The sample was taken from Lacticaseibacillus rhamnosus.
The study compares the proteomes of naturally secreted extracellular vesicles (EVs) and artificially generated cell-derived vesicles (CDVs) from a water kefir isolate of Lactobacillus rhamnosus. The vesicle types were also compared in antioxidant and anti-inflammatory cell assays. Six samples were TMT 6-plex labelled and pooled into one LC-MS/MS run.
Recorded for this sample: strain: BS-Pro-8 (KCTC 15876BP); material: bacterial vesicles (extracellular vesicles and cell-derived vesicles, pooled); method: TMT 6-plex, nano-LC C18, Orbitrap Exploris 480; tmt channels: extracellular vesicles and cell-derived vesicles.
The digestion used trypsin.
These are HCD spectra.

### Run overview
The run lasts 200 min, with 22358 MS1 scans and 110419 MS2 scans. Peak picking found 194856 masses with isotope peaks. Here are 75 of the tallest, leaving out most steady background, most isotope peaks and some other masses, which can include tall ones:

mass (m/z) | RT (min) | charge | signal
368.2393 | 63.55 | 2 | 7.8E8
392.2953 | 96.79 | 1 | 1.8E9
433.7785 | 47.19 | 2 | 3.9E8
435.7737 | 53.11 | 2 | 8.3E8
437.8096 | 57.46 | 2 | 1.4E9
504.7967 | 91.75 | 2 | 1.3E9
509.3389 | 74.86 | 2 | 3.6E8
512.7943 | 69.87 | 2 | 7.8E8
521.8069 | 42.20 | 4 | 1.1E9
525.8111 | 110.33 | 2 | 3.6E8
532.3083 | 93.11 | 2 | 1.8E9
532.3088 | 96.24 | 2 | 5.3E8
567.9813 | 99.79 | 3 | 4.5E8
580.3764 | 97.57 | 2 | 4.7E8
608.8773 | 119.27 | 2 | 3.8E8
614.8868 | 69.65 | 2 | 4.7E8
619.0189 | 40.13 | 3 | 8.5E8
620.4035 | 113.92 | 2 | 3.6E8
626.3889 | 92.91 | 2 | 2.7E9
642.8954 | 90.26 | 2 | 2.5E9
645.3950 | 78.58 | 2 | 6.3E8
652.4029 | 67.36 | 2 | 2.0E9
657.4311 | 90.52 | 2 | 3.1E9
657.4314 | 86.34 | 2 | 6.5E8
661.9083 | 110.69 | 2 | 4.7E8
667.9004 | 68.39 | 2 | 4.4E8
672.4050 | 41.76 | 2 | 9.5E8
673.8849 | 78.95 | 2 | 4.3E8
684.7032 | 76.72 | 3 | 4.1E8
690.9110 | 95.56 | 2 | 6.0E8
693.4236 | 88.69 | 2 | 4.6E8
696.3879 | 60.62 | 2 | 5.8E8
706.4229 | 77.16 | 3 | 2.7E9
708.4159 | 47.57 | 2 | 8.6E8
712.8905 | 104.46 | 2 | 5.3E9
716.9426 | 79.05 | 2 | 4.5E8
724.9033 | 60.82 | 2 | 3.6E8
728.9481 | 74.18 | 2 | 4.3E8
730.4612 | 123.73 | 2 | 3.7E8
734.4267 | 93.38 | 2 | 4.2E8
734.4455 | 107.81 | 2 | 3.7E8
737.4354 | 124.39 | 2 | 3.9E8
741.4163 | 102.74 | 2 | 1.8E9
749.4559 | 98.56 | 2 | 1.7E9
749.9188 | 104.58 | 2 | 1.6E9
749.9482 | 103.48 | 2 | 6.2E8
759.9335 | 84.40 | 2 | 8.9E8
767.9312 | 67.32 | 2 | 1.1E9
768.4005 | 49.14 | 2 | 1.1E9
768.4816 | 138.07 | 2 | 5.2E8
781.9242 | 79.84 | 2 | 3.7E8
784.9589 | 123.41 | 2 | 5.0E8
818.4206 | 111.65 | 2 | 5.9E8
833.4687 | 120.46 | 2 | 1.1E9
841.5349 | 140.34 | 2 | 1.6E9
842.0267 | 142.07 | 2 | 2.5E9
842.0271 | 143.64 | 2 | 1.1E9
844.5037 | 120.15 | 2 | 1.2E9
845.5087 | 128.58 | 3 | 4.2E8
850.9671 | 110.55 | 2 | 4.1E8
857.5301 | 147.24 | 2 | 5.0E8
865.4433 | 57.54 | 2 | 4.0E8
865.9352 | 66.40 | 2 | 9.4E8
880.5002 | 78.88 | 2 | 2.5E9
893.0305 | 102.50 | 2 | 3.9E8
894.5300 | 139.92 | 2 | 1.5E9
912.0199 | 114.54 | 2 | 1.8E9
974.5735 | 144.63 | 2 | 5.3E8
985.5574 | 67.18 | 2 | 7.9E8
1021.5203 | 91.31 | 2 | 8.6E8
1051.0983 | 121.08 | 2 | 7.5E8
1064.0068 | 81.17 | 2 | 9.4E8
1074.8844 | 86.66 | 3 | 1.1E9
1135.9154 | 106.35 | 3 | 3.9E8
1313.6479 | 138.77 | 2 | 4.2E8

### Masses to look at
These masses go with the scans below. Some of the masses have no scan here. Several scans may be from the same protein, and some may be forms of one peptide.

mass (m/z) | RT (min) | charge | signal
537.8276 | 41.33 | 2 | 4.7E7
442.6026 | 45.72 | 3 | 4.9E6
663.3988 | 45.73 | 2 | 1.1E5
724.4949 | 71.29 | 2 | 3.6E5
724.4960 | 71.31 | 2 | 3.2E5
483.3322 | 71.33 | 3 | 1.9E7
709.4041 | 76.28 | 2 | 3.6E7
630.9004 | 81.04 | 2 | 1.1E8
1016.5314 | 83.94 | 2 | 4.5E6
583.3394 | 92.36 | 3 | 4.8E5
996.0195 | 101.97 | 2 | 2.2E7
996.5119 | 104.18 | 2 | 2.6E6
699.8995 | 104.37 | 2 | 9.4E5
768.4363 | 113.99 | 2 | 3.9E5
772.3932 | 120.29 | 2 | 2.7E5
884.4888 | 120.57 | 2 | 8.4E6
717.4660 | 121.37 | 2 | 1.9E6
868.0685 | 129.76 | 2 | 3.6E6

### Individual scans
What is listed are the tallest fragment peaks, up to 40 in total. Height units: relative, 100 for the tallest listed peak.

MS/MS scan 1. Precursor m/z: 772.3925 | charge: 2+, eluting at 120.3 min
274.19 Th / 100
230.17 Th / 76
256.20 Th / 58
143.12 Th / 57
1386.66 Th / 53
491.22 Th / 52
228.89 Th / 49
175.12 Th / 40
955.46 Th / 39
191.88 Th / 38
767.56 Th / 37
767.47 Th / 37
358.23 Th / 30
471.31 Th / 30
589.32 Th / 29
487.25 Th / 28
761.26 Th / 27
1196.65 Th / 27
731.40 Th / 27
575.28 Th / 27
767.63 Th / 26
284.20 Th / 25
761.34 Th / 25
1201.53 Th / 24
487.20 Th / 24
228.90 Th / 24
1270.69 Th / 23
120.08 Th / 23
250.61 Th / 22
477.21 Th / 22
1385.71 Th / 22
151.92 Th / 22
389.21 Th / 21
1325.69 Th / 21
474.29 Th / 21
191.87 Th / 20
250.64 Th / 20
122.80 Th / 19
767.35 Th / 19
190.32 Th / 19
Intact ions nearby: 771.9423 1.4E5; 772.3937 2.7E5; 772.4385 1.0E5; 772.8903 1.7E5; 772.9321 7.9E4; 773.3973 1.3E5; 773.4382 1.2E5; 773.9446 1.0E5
Identified fragments: y1 +R (175.12); y8 (955.46); y10 +MD (1201.53); b2 +[TMT6plex]-LM (474.29); b3 +D (589.32); b5 +AA (731.40); imm(F) (120.08); whole tag (230.17)
Hits:
* [TMT6plex]-LMDAAYQEFAR, probability 99%

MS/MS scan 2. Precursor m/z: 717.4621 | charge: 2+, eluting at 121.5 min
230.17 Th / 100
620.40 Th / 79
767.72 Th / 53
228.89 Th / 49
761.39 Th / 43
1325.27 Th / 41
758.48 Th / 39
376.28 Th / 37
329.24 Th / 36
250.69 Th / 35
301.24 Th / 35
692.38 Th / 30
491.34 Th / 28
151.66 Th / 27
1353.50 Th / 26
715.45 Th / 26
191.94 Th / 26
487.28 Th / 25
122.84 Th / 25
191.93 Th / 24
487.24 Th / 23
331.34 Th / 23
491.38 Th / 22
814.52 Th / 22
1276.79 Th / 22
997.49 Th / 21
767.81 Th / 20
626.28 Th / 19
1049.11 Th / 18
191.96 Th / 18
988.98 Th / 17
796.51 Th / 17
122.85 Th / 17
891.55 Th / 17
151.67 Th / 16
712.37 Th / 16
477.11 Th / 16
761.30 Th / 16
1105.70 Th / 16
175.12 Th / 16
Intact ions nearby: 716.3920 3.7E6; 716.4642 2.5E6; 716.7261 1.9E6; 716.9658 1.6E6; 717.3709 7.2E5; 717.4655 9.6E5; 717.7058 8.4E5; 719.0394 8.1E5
Identified fragments: y1 +K[TMT6plex] (376.28); y3 +PF (620.40); y6 +ATV (891.55); b1 +[TMT6plex]-V (329.24); b5 (715.45); b6 +V (814.52); b6-H2O (796.51); a1 (301.24); whole tag (230.17)
Hits:
* [TMT6plex]-VTIATVPFK[TMT6plex], probability 99%

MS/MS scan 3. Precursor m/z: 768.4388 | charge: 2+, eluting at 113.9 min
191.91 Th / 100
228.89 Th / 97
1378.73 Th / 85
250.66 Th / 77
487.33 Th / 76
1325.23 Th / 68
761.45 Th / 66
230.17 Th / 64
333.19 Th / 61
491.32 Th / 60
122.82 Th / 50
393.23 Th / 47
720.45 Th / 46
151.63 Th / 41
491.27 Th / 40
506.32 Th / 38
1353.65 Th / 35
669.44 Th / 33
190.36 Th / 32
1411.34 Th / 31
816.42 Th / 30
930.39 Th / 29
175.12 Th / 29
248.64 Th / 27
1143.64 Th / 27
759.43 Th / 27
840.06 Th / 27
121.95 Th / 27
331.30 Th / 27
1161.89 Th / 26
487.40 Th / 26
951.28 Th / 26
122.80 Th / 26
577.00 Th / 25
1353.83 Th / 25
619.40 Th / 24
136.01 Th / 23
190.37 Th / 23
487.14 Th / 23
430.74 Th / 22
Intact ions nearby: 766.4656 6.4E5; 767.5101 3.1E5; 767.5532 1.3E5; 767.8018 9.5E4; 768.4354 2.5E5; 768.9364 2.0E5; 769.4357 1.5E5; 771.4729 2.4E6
Identified fragments: y1 +R (175.12); y3 +AS (333.19); y8 (816.42); y11 +LIT (1143.64); b1 +[TMT6plex]-Y (393.23); b2 +L (506.32); b3 +I (619.40); b4 +T (720.45); precursor-H2O^2 (759.43); whole tag (230.17)
Hits:
* [TMT6plex]-YLITPLSADASR, probability 99%

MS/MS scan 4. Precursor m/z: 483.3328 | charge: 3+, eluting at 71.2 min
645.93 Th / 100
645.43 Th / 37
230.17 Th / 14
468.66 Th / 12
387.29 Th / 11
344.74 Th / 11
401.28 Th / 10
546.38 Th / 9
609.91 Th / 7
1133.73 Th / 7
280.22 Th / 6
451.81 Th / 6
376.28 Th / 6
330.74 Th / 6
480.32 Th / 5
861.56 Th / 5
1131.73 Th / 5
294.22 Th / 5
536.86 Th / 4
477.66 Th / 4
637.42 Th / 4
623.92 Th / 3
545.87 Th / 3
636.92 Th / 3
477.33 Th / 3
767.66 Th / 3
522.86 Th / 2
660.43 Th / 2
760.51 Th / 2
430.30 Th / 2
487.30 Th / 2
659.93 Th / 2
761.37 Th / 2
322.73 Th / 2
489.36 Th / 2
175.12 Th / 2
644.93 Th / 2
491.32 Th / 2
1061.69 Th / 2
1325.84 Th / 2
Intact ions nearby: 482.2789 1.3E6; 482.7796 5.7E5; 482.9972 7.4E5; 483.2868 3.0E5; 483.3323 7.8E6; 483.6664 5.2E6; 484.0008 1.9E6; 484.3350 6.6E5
Identified fragments: y1 +K[TMT6plex] (376.28); y2 +L (489.36); y3 +G (546.38); y5 +IT (760.51); y6 +T (861.56); b1^2 +[TMT6plex]-K[TMT6plex] (294.22); b2^2 +T (344.74); b3^2 +I (401.28); b4^2 +T (451.81); b5^2 +G (480.32); b6^2 +L (536.86); precursor-H2O^3 (477.33); whole tag (230.17); precursor-H2O^3 13C (477.66)
Hits:
* [TMT6plex]-K[TMT6plex]TITGLK[TMT6plex], probability 99%

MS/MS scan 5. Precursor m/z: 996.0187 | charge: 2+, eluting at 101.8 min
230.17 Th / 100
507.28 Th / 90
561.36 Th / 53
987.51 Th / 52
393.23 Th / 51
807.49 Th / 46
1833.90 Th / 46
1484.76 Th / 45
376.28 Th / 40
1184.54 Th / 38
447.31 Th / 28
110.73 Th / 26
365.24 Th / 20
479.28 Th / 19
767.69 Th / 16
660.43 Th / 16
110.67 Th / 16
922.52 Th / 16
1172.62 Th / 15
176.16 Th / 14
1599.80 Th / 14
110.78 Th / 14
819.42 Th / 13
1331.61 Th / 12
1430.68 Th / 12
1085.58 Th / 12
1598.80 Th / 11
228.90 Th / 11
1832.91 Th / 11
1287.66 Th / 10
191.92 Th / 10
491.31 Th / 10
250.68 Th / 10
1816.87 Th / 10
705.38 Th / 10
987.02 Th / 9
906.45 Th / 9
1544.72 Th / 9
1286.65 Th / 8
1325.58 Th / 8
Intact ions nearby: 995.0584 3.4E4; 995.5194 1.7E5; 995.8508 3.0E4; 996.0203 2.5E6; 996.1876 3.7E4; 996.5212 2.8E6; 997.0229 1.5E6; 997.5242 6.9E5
Identified fragments: y1 +K[TMT6plex] (376.28); y2 +A (447.31); y3 +N (561.36); y4 +V (660.43); y5 +F (807.49); y6 +D (922.52); y7 +Y (1085.58); y8 +S (1172.62); y9 +N (1286.65); y11 +PT (1484.76); y12 +N (1598.80); b1 +[TMT6plex]-Y (393.23); b2 +N (507.28); b4 +PT (705.38); b5 +N (819.42); b6 +S (906.45); b8 +YD (1184.54); b9 +F (1331.61); b10 +V (1430.68); b11 +N (1544.72); a1 (365.24); a2 (479.28); precursor-H2O^2 (987.02); precursor-NH3^2 (987.51); whole tag (230.17); y9 13C (1287.66); y12 13C (1599.80)
Hits:
* [TMT6plex]-YNPTNSYDFVNAK[TMT6plex], probability 99%

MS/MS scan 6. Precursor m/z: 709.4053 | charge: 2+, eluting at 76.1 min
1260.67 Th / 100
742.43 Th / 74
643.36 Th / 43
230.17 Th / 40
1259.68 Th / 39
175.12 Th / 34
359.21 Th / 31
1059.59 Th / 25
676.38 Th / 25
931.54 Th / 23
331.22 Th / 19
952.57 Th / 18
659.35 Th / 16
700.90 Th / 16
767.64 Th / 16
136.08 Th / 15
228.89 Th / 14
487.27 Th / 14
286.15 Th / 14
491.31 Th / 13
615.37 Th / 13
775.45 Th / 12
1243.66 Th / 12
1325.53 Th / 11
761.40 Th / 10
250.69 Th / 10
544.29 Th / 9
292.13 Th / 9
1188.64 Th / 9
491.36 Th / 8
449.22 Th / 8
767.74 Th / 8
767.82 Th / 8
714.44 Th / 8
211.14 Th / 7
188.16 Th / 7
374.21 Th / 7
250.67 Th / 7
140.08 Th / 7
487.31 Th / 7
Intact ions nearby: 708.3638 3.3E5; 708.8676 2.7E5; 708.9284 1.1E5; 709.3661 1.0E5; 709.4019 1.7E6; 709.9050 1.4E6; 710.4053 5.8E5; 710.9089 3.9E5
Identified fragments: y1 +R (175.12); y5 (676.38); y6 +V (775.45); y8 +GV (931.54); y9 +Q (1059.59); b1 +[TMT6plex]-E (359.21); b2 +Q (487.27); b3 +G (544.29); b4 +V (643.36); b5 +V (742.43); b7 +PL (952.57); y2-NH3 (286.15); y3-NH3 (449.22); y5-NH3 (659.35); a1 (331.22); a4 (615.37); a5 (714.44); precursor-NH3^2 (700.90); int(PL) (211.14); int(YQ) (292.13); int(PLY) (374.21); imm(Y) (136.08); whole tag (230.17)
Hits:
* [TMT6plex]-EQGVVPLYQR, probability 99%

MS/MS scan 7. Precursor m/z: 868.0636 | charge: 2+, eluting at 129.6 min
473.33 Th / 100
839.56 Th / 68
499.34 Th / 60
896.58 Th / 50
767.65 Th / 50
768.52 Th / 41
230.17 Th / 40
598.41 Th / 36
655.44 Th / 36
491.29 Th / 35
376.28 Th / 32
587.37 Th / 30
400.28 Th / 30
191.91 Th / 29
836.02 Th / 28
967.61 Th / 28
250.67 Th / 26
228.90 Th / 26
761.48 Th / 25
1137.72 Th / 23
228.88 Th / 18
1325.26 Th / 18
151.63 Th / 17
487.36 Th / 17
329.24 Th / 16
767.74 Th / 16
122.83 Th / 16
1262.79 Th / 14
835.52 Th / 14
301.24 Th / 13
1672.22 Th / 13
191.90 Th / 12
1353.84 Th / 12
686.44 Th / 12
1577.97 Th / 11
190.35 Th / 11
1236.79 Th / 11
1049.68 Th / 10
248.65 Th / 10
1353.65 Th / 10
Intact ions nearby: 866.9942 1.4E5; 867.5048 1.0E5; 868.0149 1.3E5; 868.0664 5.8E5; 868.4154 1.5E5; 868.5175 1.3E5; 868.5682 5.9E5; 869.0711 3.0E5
Identified fragments: y1 +K[TMT6plex] (376.28); y2 +P (473.33); y3 +N (587.37); y4 +V (686.44); y6 +PI (896.58); y7 +A (967.61); y9 +GI (1137.72); y10 +V (1236.79); b1 +[TMT6plex]-V (329.24); b2 +A (400.28); b3 +V (499.34); b4 +V (598.41); b5 +G (655.44); b6 +I (768.52); b7 +A (839.56); b11 (1262.79); a1 (301.24); whole tag (230.17)
Hits:
* [TMT6plex]-VAVVGIAPIVNPK[TMT6plex], probability 99%

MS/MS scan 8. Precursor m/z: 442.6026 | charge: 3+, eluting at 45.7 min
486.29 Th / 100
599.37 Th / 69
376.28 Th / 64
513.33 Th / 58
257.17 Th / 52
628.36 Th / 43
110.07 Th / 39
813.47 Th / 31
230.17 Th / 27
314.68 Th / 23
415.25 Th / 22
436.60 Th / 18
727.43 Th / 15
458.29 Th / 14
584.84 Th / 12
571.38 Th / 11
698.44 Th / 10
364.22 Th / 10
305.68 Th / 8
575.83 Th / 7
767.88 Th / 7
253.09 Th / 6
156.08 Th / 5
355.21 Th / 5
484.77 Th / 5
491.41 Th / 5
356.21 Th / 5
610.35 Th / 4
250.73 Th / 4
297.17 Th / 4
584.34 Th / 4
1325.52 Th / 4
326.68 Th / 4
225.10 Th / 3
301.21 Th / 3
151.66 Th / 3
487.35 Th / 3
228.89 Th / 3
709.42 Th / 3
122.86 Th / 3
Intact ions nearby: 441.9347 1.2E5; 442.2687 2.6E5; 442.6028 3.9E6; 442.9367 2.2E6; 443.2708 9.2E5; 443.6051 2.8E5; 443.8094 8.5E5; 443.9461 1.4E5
Identified fragments: y1 +K[TMT6plex] (376.28); y2 +H (513.33); y2^2 (257.17); y3 +D (628.36); y3^2 (314.68); y4 +V (727.43); y4^2 (364.22); b1 +[TMT6plex]-A (301.21); b2 +N (415.25); b3 +A (486.29); b4 +L (599.37); b5 +V (698.44); b6 +D (813.47); y3-H2O (610.35); y3-H2O^2 (305.68); y4-H2O (709.42); y4-H2O^2 (355.21); a3 (458.29); a4 (571.38); precursor-H2O^3 (436.60); int(DH-CO) (225.10); int(DH) (253.09); imm(H) (110.07); whole tag (230.17)
Hits:
* [TMT6plex]-ANALVDHK[TMT6plex], probability 99%

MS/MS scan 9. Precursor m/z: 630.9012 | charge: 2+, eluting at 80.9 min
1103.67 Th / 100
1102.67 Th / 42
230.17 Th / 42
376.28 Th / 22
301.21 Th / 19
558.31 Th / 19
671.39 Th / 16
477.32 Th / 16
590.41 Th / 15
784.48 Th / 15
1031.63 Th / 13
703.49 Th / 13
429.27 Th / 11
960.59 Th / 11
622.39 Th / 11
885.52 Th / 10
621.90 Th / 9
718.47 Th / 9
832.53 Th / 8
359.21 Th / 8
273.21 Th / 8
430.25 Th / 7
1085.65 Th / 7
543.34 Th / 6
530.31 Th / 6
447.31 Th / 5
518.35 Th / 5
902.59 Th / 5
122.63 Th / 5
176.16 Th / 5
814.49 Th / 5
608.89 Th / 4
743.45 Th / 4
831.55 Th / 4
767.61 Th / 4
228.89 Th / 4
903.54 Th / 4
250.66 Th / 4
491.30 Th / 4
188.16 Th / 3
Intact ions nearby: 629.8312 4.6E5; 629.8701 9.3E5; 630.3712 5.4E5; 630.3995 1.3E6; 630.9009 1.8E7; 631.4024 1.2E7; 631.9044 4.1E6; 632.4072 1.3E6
Identified fragments: y1 +K[TMT6plex] (376.28); y2 +T (477.32); y3 +L (590.41); y4 +L (703.49); y5 +E (832.53); y6 +Q (960.59); b1 +[TMT6plex]-A (301.21); b2 +Q (429.27); b3 +E (558.31); b4 +L (671.39); b5 +L (784.48); b6 +T (885.52); a1 (273.21); a3 (530.31); precursor-H2O^2 (621.90); precursor-NH3^2 (622.39); whole tag (230.17)
Hits:
* [TMT6plex]-AQELLTK[TMT6plex], probability 99%

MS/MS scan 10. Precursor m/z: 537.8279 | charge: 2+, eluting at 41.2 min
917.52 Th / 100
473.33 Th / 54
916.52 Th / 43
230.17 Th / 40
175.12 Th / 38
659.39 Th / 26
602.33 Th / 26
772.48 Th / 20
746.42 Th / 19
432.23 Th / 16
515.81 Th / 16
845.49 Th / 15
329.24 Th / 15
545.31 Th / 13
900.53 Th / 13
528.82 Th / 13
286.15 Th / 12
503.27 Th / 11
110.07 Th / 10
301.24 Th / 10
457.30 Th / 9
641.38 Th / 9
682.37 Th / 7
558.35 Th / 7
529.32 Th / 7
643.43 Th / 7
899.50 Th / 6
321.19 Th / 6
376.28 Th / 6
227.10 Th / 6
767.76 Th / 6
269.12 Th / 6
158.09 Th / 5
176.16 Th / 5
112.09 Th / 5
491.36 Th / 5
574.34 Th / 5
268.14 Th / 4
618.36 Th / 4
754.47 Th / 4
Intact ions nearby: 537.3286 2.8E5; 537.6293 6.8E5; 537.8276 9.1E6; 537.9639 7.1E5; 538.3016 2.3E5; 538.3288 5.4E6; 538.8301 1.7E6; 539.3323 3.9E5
Identified fragments: y1 +R (175.12); y5 (618.36); y6 +Q (746.42); b1 +[TMT6plex]-V (329.24); b2 +Q (457.30); b3 +T (558.35); b4 +T (659.39); b5 +L (772.48); b6 +Q (900.53); y1-NH3 (158.09); y2-NH3 (286.15); b4-H2O (641.38); b5-H2O (754.47); a1 (301.24); precursor-H2O^2 (528.82); precursor-NH3^2 (529.32); imm(R-NH3) (112.09); whole tag (230.17)
Hits:
* [TMT6plex]-VQTTLQR, probability 99%

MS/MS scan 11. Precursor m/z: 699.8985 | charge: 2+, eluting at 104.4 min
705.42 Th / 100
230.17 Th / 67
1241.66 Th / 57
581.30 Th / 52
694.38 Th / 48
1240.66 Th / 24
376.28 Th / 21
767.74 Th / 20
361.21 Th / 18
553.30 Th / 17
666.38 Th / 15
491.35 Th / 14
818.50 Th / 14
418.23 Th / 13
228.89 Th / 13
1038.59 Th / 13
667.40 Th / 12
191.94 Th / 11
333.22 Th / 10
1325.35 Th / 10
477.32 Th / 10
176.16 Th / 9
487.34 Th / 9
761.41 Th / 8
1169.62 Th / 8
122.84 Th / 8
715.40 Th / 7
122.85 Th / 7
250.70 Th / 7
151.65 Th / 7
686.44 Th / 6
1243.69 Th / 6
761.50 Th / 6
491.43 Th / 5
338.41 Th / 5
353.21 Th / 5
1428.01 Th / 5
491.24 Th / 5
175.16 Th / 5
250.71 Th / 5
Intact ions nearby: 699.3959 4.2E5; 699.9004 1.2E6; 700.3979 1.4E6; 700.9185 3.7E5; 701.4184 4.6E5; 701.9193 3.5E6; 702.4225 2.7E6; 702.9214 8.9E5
Identified fragments: y1 +K[TMT6plex] (376.28); y2 +T (477.32); y4 +PM (705.42); y4^2 (353.21); y5 +I (818.50); y7 +GY (1038.59); b1 +[TMT6plex]-M (361.21); b2 +G (418.23); b3 +Y (581.30); b4 +I (694.38); a1 (333.22); a3 (553.30); a4 (666.38); whole tag (230.17)
Hits:
* [TMT6plex]-MGYIPMTK[TMT6plex], probability 99%

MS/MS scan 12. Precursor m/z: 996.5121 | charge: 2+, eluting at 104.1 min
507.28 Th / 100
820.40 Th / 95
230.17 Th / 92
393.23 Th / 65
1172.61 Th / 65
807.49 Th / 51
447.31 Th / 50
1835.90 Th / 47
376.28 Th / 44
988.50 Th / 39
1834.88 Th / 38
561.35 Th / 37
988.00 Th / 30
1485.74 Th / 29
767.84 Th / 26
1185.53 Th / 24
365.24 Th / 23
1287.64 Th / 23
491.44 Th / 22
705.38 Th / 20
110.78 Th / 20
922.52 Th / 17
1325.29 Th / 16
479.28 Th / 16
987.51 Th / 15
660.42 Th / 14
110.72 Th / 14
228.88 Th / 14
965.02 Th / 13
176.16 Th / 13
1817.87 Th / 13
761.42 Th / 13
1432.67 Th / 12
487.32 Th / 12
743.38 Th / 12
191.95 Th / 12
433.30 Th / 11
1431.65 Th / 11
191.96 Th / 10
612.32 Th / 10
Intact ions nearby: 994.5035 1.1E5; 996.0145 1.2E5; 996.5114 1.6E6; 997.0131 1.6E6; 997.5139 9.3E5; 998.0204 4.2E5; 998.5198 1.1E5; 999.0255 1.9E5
Compared with scan 5, the neutral mass is about 0.99 Da heavier. Shared peaks include that scan's b4, y1, y2, y3, y4, y5, y6 and y8. Moved by the same mass: that scan's b5 to 820.40, b8 to 1185.53, b10 to 1431.65, y9 to 1287.64, y11 to 1485.74.
Identified fragments: y1 +K[TMT6plex] (376.28); y2 +A (447.31); y3 +N (561.35); y4 +V (660.42); y5 +F (807.49); y6 +D (922.52); y8 +SY (1172.61); y9 +N[Deamidated] (1287.64); y11 +PT (1485.74); y11^2 (743.38); b1 +[TMT6plex]-Y (393.23); b2 +N (507.28); b4 +PT (705.38); b5 +N[Deamidated] (820.40); b8 +SYD (1185.53); b10 +FV (1431.65); a1 (365.24); a2 (479.28); precursor-H2O^2 (987.51); precursor-NH3^2 (988.00); whole tag (230.17); precursor-NH3^2 13C (988.50)
Hits:
* [TMT6plex]-YNPTN[Deamidated]SYDFVNAK[TMT6plex], probability 99%

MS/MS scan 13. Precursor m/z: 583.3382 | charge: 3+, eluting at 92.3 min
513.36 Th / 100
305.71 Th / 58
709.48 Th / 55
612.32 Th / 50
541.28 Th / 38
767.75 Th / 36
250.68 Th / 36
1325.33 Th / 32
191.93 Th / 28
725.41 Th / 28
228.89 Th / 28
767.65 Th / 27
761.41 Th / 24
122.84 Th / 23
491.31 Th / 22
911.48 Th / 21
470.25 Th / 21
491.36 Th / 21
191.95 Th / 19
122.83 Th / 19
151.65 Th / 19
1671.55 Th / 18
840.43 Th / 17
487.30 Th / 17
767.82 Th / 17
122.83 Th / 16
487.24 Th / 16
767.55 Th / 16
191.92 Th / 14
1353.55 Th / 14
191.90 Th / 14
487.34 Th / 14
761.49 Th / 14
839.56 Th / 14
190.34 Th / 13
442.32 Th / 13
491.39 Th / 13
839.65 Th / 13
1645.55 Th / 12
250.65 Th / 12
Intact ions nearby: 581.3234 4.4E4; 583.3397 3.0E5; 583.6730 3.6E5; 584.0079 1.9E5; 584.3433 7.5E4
Identified fragments: y4 (470.25); y5 +A (541.28); y6 +A (612.32); y7 +I (725.41); y8 +D (840.43); y9 +A (911.48); b2 +[TMT6plex]-IV (442.32); b3 +A (513.36); b5 +PV (709.48)
Hits:
* [TMT6plex]-IVAPVQADIAAASHR, probability 99%

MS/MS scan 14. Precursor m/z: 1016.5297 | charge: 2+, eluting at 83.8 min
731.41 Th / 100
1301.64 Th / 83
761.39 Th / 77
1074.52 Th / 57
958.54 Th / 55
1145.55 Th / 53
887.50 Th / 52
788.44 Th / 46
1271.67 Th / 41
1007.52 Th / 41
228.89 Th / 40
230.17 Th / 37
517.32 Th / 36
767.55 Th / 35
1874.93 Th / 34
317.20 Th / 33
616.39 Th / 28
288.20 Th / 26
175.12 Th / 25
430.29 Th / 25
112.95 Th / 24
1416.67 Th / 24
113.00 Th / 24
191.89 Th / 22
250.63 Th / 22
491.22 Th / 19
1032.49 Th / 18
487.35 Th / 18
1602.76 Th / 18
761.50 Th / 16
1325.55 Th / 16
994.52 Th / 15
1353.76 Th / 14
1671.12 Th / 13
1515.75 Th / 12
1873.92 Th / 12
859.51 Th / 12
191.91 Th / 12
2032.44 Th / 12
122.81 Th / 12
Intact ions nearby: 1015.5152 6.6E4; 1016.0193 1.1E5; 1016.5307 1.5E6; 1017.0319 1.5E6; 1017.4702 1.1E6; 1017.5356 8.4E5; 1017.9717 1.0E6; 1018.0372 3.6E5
Identified fragments: y1 +R (175.12); y7 (761.39); y10 +PTD (1074.52); y11 +A (1145.55); y13 +GV (1301.64); y14 +D (1416.67); y15 +V (1515.75); y16 +S (1602.76); b1 +[TMT6plex]-S (317.20); b2 +L (430.29); b3 +S (517.32); b4 +V (616.39); b5 +D (731.41); b6 +G (788.44); b7 +V (887.50); b8 +A (958.54); b11 +PTD (1271.67); a7 (859.51); precursor-H2O^2 (1007.52); whole tag (230.17)
Hits:
* [TMT6plex]-SLSVDGVAPTDSNVATNR, probability 99%

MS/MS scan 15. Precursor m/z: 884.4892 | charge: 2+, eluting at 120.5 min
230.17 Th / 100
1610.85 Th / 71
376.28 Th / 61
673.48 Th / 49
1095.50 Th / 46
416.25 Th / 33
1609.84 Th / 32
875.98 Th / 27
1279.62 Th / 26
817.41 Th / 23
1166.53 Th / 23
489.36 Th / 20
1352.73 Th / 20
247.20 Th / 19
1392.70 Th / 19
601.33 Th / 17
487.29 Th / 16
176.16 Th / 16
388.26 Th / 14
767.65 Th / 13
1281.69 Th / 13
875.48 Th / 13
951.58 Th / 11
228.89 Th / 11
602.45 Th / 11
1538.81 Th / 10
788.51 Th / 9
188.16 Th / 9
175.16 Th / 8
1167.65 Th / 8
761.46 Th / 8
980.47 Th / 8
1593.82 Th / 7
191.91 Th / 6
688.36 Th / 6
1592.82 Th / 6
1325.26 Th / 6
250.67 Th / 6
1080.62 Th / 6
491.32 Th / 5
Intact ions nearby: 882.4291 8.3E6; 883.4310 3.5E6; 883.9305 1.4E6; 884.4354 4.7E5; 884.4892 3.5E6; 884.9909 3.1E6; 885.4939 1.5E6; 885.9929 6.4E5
Identified fragments: y1 +K[TMT6plex] (376.28); y2 +I (489.36); y3 +L (602.45); y4 +A (673.48); y5 +D (788.51); y6 +Y (951.58); y7 +E (1080.62); y8 +S (1167.65); y9 +N (1281.69); y10 +A (1352.73); b1 +[TMT6plex]-W (416.25); b2 +A (487.29); b3 +N (601.33); b4 +S (688.36); b5 +E (817.41); b6 +Y (980.47); b7 +D (1095.50); b8 +A (1166.53); b9 +L (1279.62); b10 +I (1392.70); a1 (388.26); precursor-H2O^2 (875.48); precursor-NH3^2 (875.98); whole tag (230.17)
Hits:
* [TMT6plex]-WANSEYDALIK[TMT6plex], probability 99%

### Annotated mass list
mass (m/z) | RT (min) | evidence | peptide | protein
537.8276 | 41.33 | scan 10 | [TMT6plex]-VQTTLQR | Peptide ABC transporter substrate-binding protein (A0A853J5K3)
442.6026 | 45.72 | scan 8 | [TMT6plex]-ANALVDHK[TMT6plex] | Phosphate-binding protein (A0A0J6X4K6)
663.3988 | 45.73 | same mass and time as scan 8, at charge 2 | [TMT6plex]-ANALVDHK[TMT6plex] | Phosphate-binding protein (A0A0J6X4K6)
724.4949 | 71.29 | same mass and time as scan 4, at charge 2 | [TMT6plex]-K[TMT6plex]TITGLK[TMT6plex] | Peptide ABC transporter substrate-binding protein (A0A853J5K3)
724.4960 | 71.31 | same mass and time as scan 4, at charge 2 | [TMT6plex]-K[TMT6plex]TITGLK[TMT6plex] | Peptide ABC transporter substrate-binding protein (A0A853J5K3)
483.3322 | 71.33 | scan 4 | [TMT6plex]-K[TMT6plex]TITGLK[TMT6plex] | Peptide ABC transporter substrate-binding protein (A0A853J5K3)
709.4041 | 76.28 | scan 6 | [TMT6plex]-EQGVVPLYQR | Peptide ABC transporter substrate-binding protein (A0A853J5K3)
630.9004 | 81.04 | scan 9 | [TMT6plex]-AQELLTK[TMT6plex] | Peptide ABC transporter substrate-binding protein (A0A853J5K3)
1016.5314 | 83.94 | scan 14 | [TMT6plex]-SLSVDGVAPTDSNVATNR | Phosphate-binding protein (A0A0J6X4K6)
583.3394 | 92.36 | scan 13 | [TMT6plex]-IVAPVQADIAAASHR | DUF3284 domain-containing protein (A0AAP7FW57)
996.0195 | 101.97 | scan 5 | [TMT6plex]-YNPTNSYDFVNAK[TMT6plex] | Peptide ABC transporter substrate-binding protein (A0A853J5K3)
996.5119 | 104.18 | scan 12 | [TMT6plex]-YNPTN[Deamidated]SYDFVNAK[TMT6plex] | Peptide ABC transporter substrate-binding protein (A0A853J5K3)
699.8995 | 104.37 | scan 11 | [TMT6plex]-MGYIPMTK[TMT6plex] | Phosphate-binding protein (A0A0J6X4K6)
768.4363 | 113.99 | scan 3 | [TMT6plex]-YLITPLSADASR | DUF3284 domain-containing protein (A0AAP7FW57)
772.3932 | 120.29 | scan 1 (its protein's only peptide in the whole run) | [TMT6plex]-LMDAAYQEFAR | TetR family transcriptional regulator (A0A2A5L8W2) (rests on one peptide)
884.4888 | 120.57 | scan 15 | [TMT6plex]-WANSEYDALIK[TMT6plex] | Peptide ABC transporter substrate-binding protein (A0A853J5K3)
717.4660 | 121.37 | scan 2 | [TMT6plex]-VTIATVPFK[TMT6plex] | Peptide ABC transporter substrate-binding protein (A0A853J5K3)
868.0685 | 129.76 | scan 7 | [TMT6plex]-VAVVGIAPIVNPK[TMT6plex] | Phosphate-binding protein (A0A0J6X4K6)

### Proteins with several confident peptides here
- Scans 2, 4, 5, 6, 9, 10, 12 and 15: 7 peptides of Peptide ABC transporter substrate-binding protein (BWR10_09865, A0A853J5K3). These scans cover residues 413-421, 464-474 and 494-537 of its 539 residues.
- Scans 3 and 13: 2 peptides of DUF3284 domain-containing protein (CYJ91_03855, A0AAP7FW57). These scans cover residues 18-32 and 82-93 of its 140 residues.
- Scans 7, 8, 11 and 14: 4 peptides of Phosphate-binding protein (BWR10_04250, A0A0J6X4K6). These scans cover residues 97-117, 211-228 and 267-274 of its 288 residues.